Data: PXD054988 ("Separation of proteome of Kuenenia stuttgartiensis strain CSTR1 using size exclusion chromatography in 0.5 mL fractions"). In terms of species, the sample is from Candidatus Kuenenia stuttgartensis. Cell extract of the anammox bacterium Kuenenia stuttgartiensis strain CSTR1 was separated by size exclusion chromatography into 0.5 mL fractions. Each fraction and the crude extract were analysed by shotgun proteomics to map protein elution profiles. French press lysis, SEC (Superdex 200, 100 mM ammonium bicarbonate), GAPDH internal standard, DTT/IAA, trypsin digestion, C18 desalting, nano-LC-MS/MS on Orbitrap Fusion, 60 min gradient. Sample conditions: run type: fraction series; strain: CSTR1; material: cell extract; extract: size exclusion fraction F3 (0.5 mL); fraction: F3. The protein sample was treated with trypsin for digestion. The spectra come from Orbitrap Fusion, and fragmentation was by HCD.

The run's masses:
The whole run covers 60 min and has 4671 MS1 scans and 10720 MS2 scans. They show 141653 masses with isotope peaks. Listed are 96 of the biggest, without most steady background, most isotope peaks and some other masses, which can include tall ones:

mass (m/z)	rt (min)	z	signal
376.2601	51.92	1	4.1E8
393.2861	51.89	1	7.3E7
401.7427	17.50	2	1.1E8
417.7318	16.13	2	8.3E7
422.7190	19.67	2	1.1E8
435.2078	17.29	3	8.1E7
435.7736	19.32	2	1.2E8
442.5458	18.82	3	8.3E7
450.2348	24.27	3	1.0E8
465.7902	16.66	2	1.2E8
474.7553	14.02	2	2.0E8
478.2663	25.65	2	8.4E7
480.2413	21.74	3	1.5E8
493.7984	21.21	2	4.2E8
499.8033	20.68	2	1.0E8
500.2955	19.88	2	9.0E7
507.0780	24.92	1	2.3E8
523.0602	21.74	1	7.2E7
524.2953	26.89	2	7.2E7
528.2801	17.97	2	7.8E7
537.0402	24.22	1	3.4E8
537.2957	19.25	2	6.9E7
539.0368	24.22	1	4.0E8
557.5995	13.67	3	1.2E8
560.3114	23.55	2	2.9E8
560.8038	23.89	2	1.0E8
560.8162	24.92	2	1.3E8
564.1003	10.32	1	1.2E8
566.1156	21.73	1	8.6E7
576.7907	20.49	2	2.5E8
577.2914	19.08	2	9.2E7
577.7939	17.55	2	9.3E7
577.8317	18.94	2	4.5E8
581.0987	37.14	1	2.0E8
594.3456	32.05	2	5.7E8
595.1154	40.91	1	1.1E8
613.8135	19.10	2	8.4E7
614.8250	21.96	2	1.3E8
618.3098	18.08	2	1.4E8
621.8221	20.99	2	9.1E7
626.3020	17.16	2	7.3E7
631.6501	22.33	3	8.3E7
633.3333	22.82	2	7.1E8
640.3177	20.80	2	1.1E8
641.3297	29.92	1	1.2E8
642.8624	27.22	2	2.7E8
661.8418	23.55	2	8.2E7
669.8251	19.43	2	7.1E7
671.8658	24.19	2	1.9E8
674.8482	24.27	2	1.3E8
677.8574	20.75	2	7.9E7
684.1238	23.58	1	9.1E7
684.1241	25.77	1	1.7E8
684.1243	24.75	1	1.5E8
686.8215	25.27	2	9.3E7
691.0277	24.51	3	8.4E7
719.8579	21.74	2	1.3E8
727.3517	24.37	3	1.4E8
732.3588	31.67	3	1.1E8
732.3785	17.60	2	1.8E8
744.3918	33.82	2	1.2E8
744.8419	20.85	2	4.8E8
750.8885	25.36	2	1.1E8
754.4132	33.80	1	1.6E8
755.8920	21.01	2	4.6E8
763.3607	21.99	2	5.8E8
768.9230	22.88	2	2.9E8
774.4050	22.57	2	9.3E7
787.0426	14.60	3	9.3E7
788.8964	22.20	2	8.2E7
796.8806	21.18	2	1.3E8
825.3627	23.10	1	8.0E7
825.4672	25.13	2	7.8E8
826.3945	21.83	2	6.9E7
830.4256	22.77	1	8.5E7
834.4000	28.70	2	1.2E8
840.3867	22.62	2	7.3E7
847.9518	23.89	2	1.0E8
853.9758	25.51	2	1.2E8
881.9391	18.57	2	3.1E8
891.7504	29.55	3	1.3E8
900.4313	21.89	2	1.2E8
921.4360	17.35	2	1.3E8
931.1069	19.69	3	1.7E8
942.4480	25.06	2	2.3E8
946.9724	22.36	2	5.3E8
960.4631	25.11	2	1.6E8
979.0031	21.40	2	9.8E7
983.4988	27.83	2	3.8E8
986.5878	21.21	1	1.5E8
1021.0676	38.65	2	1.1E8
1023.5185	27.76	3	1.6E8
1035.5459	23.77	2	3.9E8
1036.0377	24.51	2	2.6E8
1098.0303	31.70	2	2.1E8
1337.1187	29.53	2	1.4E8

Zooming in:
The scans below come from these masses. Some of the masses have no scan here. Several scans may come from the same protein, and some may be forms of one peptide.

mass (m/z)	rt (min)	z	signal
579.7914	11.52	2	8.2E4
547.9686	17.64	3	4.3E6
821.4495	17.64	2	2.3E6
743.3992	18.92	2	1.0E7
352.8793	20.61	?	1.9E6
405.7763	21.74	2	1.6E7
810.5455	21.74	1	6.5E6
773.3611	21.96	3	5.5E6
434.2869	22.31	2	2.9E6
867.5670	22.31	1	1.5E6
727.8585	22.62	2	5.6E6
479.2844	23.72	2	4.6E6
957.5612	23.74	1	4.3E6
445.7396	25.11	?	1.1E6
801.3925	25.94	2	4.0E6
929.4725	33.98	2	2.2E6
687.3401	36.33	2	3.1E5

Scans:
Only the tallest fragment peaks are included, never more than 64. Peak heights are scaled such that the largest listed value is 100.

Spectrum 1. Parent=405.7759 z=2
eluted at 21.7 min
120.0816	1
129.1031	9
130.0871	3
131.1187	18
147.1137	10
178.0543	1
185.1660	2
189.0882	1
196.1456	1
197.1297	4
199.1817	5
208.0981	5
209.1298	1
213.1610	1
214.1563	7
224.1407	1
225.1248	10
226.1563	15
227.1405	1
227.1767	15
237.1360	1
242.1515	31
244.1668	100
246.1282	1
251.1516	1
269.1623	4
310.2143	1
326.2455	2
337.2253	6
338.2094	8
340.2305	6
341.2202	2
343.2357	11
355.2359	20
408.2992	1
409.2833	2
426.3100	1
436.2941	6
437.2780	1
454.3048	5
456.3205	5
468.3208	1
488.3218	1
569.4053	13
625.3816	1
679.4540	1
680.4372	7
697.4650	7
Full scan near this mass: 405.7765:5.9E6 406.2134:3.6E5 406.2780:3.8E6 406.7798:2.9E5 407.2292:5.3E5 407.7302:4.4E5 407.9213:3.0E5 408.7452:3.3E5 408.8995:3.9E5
Fragment matches:
147.1137: y1 +K
244.1668: y2 +P
343.2357: y3 +V
456.3205: y4 +L
569.4053: y5 +I
697.4650: y6 +Q
242.1515: b2 +IQ
355.2359: b3 +I
468.3208: b4 +L
129.1031: y1-H2O
130.0871: y1-NH3
226.1563: y2-H2O
227.1405: y2-NH3
680.4372: y6-NH3
224.1407: b2-H2O
225.1248: b2-NH3
337.2253: b3-H2O
338.2094: b3-NH3
214.1563: a2
185.1660: LV-CO internal
197.1297: VP internal
199.1817: IL-CO internal
213.1610: LV internal
227.1767: IL internal
310.2143: LVP internal
326.2455: ILV internal
454.3048: QILV internal
ID: IQILVPK (confident)

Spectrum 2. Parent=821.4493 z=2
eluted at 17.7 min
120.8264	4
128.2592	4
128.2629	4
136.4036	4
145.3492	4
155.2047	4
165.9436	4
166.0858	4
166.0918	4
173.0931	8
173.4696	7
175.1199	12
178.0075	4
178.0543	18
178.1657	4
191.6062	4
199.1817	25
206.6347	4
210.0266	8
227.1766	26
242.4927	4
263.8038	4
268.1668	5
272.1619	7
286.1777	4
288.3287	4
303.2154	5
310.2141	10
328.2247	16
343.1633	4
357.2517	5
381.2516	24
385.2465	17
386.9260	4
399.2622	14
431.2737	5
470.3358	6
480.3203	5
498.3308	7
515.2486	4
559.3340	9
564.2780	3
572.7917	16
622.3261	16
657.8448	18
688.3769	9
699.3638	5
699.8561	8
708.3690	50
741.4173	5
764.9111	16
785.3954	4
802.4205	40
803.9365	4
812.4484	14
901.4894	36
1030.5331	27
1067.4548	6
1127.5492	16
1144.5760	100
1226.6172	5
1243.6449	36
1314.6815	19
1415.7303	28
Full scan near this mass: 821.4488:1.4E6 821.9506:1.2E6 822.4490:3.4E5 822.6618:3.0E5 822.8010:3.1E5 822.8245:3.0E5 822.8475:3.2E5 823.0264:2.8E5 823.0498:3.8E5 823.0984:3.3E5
Fragment matches:
175.1199: y1 +R
303.2154: y2 +K
431.2737: y3 +Q
559.3340: y4 +Q
688.3769: y5 +E
802.4205: y6 +N
901.4894: y7 +V
1030.5331: y8 +E
1144.5760: y9 +N
572.7917: y9^2+
1243.6449: y10 +V
622.3261: y10^2+
1314.6815: y11 +A
657.8448: y11^2+
1415.7303: y12 +T
708.3690: y12^2+
764.9111: y13^2+ +L
227.1766: b2 +IL
328.2247: b3 +T
399.2622: b4 +A
498.3308: b5 +V
741.4173: b7 +NE
785.3954: y6-NH3
1127.5492: y9-NH3
564.2780: y9-NH3^2+
1226.6172: y10-NH3
699.3638: y12-H2O^2+
699.8561: y12-NH3^2+
310.2141: b3-H2O
381.2516: b4-H2O
480.3203: b5-H2O
199.1817: a2
470.3358: a5
812.4484: precursor-H2O^2+
173.0931: TA internal
268.1668: LTA-H2O internal
272.1619: TAV internal
286.1777: LTA internal
343.1633: VNE internal
385.2465: LTAV internal
ID: ILTAVNEVNEQQKR (confident)

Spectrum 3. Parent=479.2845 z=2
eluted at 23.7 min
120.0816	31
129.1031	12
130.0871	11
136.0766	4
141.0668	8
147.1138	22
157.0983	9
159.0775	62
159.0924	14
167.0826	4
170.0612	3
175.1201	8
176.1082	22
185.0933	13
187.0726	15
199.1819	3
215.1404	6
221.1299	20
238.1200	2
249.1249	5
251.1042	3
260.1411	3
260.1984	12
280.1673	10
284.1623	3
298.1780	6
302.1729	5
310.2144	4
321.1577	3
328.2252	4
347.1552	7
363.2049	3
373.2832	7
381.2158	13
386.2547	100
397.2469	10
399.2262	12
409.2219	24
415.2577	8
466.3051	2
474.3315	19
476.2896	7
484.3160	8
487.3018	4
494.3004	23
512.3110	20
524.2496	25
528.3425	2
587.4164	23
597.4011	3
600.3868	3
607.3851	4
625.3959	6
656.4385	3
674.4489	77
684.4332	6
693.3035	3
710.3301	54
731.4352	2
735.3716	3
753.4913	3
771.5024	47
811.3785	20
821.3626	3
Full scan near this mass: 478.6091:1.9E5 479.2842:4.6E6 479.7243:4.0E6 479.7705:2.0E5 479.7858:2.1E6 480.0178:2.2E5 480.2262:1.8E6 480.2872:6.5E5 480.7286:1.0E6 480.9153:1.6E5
Fragment matches:
147.1138: y1 +K
260.1984: y2 +I
373.2832: y3 +L
474.3315: y4 +T
587.4164: y5 +I
674.4489: y6 +S
771.5024: y7 +P
386.2547: y7^2+
187.0726: b2 +DA
129.1031: y1-H2O
130.0871: y1-NH3
656.4385: y6-H2O
753.4913: y7-H2O
159.0775: a2
157.0983: PS-CO internal
167.0826: PS-H2O internal
185.0933: PS internal
215.1404: IT internal
280.1673: PSI-H2O internal
284.1623: SIT-H2O internal
298.1780: PSI internal
302.1729: SIT internal
310.2144: ITL-H2O internal
328.2252: ITL internal
399.2262: PSIT internal
415.2577: SITL internal
512.3110: PSITL internal
625.3959: PSITLI internal
ID: DAPSITLIK (confident)
Likely also present: FTWDAYR (2+, m/z 479.72): y1 175.1201, b2 249.1249, y3 409.2219, y4 524.2496, y5 710.3301, y6 811.3785

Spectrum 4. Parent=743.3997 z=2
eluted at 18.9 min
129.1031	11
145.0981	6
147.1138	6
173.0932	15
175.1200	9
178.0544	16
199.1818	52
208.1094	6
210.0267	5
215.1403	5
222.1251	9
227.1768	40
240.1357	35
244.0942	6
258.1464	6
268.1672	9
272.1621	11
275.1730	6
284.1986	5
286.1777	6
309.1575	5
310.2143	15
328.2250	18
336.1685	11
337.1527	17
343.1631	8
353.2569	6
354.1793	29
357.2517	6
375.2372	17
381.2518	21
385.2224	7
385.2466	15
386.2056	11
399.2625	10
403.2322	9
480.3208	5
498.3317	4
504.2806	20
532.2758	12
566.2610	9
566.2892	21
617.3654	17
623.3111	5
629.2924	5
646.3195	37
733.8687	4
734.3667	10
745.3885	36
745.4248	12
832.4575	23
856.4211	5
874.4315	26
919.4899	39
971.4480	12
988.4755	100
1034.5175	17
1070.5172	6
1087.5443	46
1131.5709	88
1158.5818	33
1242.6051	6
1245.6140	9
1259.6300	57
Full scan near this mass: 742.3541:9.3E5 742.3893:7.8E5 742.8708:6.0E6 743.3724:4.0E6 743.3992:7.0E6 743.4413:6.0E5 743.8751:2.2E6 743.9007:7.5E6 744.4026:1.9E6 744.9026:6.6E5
Relative to scan 2, this peptide measures about 156.10 Da lighter. The peaks in common include scan 2's b2, b3, b4 and b5. Moved by the same mass: that scan's y2 to 147.1138 (y1 here), y3 to 275.1730 (y2 here), y4 to 403.2322 (y3 here), y5 to 532.2758 (y4 here), y6 to 646.3195 (y5 here).
Fragment matches:
147.1138: y1 +K
275.1730: y2 +Q
403.2322: y3 +Q
532.2758: y4 +E
646.3195: y5 +N
745.3885: y6 +V
874.4315: y7 +E
988.4755: y8 +N
1087.5443: y9 +V
1158.5818: y10 +A
1259.6300: y11 +T
227.1768: b2 +IL
328.2250: b3 +T
399.2625: b4 +A
498.3317: b5 +V
129.1031: y1-H2O
258.1464: y2-NH3
385.2224: y3-H2O
386.2056: y3-NH3
629.2924: y5-NH3
856.4211: y7-H2O
971.4480: y8-NH3
1070.5172: y9-NH3
1242.6051: y11-NH3
310.2143: b3-H2O
381.2518: b4-H2O
480.3208: b5-H2O
199.1818: a2
145.0981: TA-CO internal
173.0932: TA internal
215.1403: LT internal
244.0942: NE internal
268.1672: LTA-H2O internal
272.1621: TAV internal
286.1777: LTA internal
343.1631: VNE internal
385.2466: LTAV internal
ID: ILTAVNEVNEQQK (confident)

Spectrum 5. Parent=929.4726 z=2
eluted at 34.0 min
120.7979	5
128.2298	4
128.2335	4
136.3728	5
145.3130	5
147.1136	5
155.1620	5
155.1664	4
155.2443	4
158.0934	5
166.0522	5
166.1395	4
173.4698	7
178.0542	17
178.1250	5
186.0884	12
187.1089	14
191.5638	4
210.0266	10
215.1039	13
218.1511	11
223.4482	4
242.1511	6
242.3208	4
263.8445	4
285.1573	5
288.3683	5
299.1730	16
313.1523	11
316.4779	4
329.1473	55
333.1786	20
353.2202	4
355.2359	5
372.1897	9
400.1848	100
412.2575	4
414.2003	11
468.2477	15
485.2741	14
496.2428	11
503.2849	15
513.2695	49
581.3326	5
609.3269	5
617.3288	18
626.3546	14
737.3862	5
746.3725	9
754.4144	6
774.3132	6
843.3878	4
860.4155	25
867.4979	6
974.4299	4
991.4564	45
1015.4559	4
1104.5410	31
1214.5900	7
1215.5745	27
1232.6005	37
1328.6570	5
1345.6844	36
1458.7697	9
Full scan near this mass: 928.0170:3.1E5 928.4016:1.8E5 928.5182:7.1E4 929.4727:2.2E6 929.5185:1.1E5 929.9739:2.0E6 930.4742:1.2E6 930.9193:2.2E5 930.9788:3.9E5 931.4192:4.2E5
Fragment matches:
147.1136: y1 +K
218.1511: y2 +A
333.1786: y3 +D
503.2849: y5 +GI
617.3288: y6 +N
746.3725: y7 +E
860.4155: y8 +N
991.4564: y9 +M
1104.5410: y10 +I
1232.6005: y11 +Q
1345.6844: y12 +I
1458.7697: y13 +L
215.1039: b2 +DV
329.1473: b3 +N
400.1848: b4 +A
513.2695: b5 +L
626.3546: b6 +I
754.4144: b7 +Q
867.4979: b8 +I
485.2741: y5-H2O
843.3878: y8-NH3
974.4299: y9-NH3
1214.5900: y11-H2O
1215.5745: y11-NH3
1328.6570: y12-NH3
496.2428: b5-NH3
609.3269: b6-NH3
737.3862: b7-NH3
187.1089: a2
372.1897: a4
158.0934: NA-CO internal
186.0884: NA internal
242.1511: IQ internal
285.1573: VNA internal
299.1730: NAL internal
355.2359: LIQ internal
412.2575: NALI internal
414.2003: ENGI internal
ID: DVNALIQIMNENGIDAK (confident)

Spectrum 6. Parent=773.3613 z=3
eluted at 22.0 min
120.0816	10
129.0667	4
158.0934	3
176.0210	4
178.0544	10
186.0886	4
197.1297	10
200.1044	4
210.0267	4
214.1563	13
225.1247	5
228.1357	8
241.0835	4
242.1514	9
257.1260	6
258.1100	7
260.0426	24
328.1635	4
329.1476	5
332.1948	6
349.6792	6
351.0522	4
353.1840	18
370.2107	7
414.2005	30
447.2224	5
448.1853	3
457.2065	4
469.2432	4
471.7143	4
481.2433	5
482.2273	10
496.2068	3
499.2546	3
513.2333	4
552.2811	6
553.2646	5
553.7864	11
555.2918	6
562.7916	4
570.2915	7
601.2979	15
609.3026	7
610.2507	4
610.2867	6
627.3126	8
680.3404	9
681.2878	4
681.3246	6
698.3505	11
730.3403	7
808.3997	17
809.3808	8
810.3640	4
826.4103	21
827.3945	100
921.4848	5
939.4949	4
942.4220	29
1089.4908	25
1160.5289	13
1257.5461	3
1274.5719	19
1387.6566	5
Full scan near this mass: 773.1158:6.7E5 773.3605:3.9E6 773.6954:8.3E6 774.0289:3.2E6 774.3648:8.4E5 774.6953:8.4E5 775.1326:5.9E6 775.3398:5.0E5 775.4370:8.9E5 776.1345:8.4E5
Fragment matches: -
ID: none found

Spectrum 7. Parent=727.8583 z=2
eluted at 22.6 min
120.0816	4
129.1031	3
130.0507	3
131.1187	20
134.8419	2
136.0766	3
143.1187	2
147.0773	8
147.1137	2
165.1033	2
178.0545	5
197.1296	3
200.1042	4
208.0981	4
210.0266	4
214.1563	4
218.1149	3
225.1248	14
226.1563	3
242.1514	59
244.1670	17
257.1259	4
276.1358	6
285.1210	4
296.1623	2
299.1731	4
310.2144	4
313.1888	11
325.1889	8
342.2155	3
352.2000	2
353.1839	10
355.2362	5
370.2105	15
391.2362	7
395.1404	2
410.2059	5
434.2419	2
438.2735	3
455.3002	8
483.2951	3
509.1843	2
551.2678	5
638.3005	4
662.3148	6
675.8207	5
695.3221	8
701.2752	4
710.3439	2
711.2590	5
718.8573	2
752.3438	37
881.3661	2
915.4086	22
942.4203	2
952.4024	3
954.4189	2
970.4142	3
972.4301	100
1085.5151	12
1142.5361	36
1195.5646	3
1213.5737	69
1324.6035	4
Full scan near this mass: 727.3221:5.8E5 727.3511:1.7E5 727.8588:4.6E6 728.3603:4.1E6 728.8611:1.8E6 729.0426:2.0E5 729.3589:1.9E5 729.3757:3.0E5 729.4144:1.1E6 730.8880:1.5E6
Fragment matches:
147.1137: y1 +K
244.1670: y2 +P
391.2362: y3 +F
551.2678: y4 +C[Carbamidomethyl]
638.3005: y5 +S
695.3221: y6 +G
752.3438: y7 +G
915.4086: y8 +Y
972.4301: y9 +G
1085.5151: y10 +I
1142.5361: y11 +G
1213.5737: y12 +A
242.1514: b2 +LQ
313.1888: b3 +A
370.2105: b4 +G
483.2951: b5 +I
129.1031: y1-H2O
226.1563: y2-H2O
954.4189: y9-H2O
1195.5646: y12-H2O
1324.6035: y13-NH3
662.3148: y13-H2O^2+
225.1248: b2-NH3
296.1623: b3-NH3
352.2000: b4-H2O
353.1839: b4-NH3
214.1563: a2
342.2155: a4
455.3002: a5
718.8573: precursor-H2O^2+
200.1042: QA internal
257.1259: QAG internal
299.1731: AGIG internal
395.1404: SC[Carbamidomethyl]F internal
120.0816: imm. F
136.0766: imm. Y
ID: LQAGIGYGGSC[Carbamidomethyl]FPK (confident)

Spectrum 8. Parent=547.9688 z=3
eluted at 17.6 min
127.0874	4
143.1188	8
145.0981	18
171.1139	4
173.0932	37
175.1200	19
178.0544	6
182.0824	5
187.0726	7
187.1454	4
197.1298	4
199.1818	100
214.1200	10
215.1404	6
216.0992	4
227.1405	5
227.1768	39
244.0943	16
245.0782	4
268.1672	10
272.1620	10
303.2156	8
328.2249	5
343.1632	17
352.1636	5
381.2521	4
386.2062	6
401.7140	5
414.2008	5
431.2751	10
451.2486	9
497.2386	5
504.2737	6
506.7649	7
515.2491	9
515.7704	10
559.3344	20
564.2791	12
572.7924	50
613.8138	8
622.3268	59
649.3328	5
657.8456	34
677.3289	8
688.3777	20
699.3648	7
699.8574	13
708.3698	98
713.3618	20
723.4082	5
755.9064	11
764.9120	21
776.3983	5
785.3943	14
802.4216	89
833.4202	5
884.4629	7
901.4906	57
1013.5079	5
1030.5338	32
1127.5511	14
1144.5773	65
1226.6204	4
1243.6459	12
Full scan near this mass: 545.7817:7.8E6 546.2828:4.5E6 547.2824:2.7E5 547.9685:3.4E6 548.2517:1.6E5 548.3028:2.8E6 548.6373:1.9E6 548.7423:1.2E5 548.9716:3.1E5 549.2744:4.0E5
The same neutral mass as scan 2, at another charge and at about the same time. Shared peaks include that scan's y8, y9, y9^2+, y10, y10^2+, y11^2+, y12^2+ and y13^2+.
Fragment matches:
175.1200: y1 +R
303.2156: y2 +K
431.2751: y3 +Q
559.3344: y4 +Q
688.3777: y5 +E
802.4216: y6 +N
401.7140: y6^2+
901.4906: y7 +V
451.2486: y7^2+
1030.5338: y8 +E
515.7704: y8^2+
1144.5773: y9 +N
572.7924: y9^2+
1243.6459: y10 +V
622.3268: y10^2+
657.8456: y11^2+ +A
708.3698: y12^2+ +T
764.9120: y13^2+ +L
227.1768: b2 +IL
328.2249: b3 +T
785.3943: y6-NH3
884.4629: y7-NH3
1013.5079: y8-NH3
506.7649: y8-H2O^2+
1127.5511: y9-NH3
564.2791: y9-NH3^2+
1226.6204: y10-NH3
613.8138: y10-NH3^2+
649.3328: y11-NH3^2+
699.3648: y12-H2O^2+
699.8574: y12-NH3^2+
755.9064: y13-H2O^2+
381.2521: b4-H2O
723.4082: b7-H2O
199.1818: a2
143.1188: AV-CO internal
145.0981: TA-CO internal
171.1139: AV internal
173.0932: TA internal
187.1454: LT-CO internal
197.1298: LT-H2O internal
214.1200: VN internal
215.1404: LT internal
216.0992: NE-CO internal
244.0943: NE internal
272.1620: TAV internal
343.1632: VNE internal
386.2062: TAVN internal
414.2008: AVNE internal
ID: ILTAVNEVNEQQKR (confident)

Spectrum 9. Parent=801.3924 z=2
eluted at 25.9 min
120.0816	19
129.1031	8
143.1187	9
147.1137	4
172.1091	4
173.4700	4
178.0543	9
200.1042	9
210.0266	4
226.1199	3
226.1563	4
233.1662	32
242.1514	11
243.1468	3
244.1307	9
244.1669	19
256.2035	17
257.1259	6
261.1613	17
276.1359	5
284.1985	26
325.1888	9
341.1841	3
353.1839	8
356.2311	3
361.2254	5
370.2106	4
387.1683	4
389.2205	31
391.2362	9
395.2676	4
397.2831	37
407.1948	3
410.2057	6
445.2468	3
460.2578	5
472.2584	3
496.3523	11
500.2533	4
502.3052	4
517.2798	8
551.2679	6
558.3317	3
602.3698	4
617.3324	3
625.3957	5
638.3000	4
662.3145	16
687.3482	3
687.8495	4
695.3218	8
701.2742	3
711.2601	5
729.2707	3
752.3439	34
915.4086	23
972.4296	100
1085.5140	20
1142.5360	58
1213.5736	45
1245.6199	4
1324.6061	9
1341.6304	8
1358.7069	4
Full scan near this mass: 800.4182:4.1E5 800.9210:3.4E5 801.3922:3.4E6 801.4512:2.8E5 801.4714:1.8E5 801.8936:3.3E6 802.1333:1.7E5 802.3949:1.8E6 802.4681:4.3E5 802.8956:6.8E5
Compared with scan 7, the neutral mass is about 147.07 Da heavier. Recurring here: that scan's y5, y6, y7, y8, y9, y10, y11 and y12. Moved by the same mass: that scan's b2 to 389.2205 (b3 here), b3 to 460.2578 (b4 here), b4 to 517.2798 (b5 here).
Fragment matches:
147.1137: y1 +K
244.1669: y2 +P
391.2362: y3 +F
551.2679: y4 +C[Carbamidomethyl]
638.3000: y5 +S
695.3218: y6 +G
752.3439: y7 +G
915.4086: y8 +Y
972.4296: y9 +G
1085.5140: y10 +I
1142.5360: y11 +G
1213.5736: y12 +A
1341.6304: y13 +Q
261.1613: b2 +FL
389.2205: b3 +Q
460.2578: b4 +A
517.2798: b5 +G
129.1031: y1-H2O
226.1563: y2-H2O
1324.6061: y13-NH3
662.3145: y13-H2O^2+
500.2533: b5-NH3
233.1662: a2
361.2254: a3
172.1091: QA-CO internal
200.1042: QA internal
242.1514: LQ internal
257.1259: QAG internal
370.2106: LQAG internal
120.0816: imm. F
ID: FLQAGIGYGGSC[Carbamidomethyl]FPK (confident)

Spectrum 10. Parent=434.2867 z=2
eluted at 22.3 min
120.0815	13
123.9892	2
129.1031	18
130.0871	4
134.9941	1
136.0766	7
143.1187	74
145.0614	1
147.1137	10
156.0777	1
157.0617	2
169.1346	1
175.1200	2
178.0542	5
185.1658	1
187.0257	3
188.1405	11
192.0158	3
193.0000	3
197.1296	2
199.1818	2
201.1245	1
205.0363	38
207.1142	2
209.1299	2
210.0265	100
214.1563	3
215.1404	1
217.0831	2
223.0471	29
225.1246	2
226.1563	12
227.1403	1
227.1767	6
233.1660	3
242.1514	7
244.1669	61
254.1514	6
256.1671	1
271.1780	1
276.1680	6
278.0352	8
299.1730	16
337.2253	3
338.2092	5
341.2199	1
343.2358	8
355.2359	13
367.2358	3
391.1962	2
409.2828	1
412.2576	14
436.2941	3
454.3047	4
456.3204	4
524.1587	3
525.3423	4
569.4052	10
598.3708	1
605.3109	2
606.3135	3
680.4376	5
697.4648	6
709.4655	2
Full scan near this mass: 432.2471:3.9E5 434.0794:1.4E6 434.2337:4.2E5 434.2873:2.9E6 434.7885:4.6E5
Against scan 1, the neutral mass is about 57.02 Da heavier. Shared peaks include that scan's y1, y2, y3, y4, y5 and y6. Shifted by that mass: scan 1's b2 to 299.1730, b3 to 412.2576, b4 to 525.3423.
Fragment matches:
147.1137: y1 +K
244.1669: y2 +P
343.2358: y3 +V
456.3204: y4 +L
569.4052: y5 +I
697.4648: y6 +Q
299.1730: b2 +[Carbamidomethyl]-IQ
412.2576: b3 +I
525.3423: b4 +L
129.1031: y1-H2O
130.0871: y1-NH3
226.1563: y2-H2O
227.1403: y2-NH3
680.4376: y6-NH3
143.1187: a1
271.1780: a2
355.2359: QIL internal
454.3047: QILV internal
ID: [Carbamidomethyl]-IQILVPK (fairly confident)

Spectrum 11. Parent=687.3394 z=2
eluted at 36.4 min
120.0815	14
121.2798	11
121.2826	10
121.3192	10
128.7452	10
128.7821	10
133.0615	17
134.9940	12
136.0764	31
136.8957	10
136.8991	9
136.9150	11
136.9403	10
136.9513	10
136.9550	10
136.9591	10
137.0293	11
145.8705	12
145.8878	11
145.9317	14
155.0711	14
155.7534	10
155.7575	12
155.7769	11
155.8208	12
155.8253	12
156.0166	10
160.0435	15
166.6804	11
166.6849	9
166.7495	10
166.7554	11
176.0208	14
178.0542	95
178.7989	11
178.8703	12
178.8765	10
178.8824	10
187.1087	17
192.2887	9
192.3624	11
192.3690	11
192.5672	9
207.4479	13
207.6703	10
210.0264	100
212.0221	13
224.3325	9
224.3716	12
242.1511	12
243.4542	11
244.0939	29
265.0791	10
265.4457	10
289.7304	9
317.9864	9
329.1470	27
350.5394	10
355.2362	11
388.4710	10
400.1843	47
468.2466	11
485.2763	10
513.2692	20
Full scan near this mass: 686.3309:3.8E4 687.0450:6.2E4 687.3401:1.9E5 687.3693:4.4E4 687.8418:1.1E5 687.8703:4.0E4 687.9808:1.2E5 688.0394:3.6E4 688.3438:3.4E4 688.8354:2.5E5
Against scan 5, this peptide measures about 484.27 Da lighter. Shared peaks include scan 5's b3, b4 and b5. Moved by the same mass: scan 5's y6 to 133.0615 (y1 here).
Fragment matches:
133.0615: y1 +N
329.1470: b3 +DVN
400.1843: b4 +A
513.2692: b5 +L
244.0939: y2-H2O
187.1087: a2
ID: DVNALIQIMNEN (tentative)

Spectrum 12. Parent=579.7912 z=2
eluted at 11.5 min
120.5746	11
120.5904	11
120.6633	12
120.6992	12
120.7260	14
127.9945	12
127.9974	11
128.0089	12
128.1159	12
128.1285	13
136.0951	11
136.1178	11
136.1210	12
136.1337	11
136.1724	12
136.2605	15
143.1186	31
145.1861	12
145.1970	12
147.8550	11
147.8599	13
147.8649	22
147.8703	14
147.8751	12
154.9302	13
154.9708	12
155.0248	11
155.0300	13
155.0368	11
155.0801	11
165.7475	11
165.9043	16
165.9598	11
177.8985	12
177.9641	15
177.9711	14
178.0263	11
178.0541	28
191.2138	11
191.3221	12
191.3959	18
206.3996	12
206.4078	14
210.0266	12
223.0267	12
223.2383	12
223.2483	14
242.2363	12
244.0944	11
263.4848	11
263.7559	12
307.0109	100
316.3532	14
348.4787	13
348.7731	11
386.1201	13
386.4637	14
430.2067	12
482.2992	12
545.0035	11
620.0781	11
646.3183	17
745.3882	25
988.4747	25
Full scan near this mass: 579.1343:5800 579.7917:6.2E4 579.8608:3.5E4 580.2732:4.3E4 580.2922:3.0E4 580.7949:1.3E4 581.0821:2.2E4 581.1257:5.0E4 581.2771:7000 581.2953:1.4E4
Relative to scan 4, the neutral mass is about 327.22 Da lighter. Shared peaks include that scan's y5, y6 and y8.
Fragment matches:
646.3183: y5
745.3882: y6 +V
988.4747: y8 +NE
143.1186: a2
ID: AVNEVNEQQK (tentative)

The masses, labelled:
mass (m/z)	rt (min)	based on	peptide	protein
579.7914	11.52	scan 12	AVNEVNEQQK (uncertain)	tuaD, if the peptide is right
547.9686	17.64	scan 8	ILTAVNEVNEQQKR	tuaD
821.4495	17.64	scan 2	ILTAVNEVNEQQKR	tuaD
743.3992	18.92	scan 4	ILTAVNEVNEQQK	tuaD
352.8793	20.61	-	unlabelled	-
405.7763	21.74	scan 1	IQILVPK	tuaD
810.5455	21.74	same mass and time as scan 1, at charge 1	IQILVPK	tuaD
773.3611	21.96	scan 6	unlabelled	-
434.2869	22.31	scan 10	[Carbamidomethyl]-IQILVPK	tuaD
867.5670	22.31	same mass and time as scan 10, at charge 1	[Carbamidomethyl]-IQILVPK	tuaD
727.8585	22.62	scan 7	LQAGIGYGGSC[Carbamidomethyl]FPK	tuaD
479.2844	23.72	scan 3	DAPSITLIK	tuaD
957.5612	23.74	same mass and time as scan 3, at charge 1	DAPSITLIK	tuaD
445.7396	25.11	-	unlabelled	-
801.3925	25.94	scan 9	FLQAGIGYGGSC[Carbamidomethyl]FPK	tuaD
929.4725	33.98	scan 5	DVNALIQIMNENGIDAK	tuaD
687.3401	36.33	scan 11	DVNALIQIMNEN (uncertain)	tuaD, if the peptide is right

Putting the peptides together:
- Scans 1, 2, 3, 4, 5, 7, 8, 9 and 10: 7 peptides of UDP-glucose 6-dehydrogenase (tuaD, Q1Q302, Kuenenia stuttgartiensis). These scans cover residues 252-297, 303-309 and 331-339 of its 432 residues. Scans 11 and 12 may belong here too.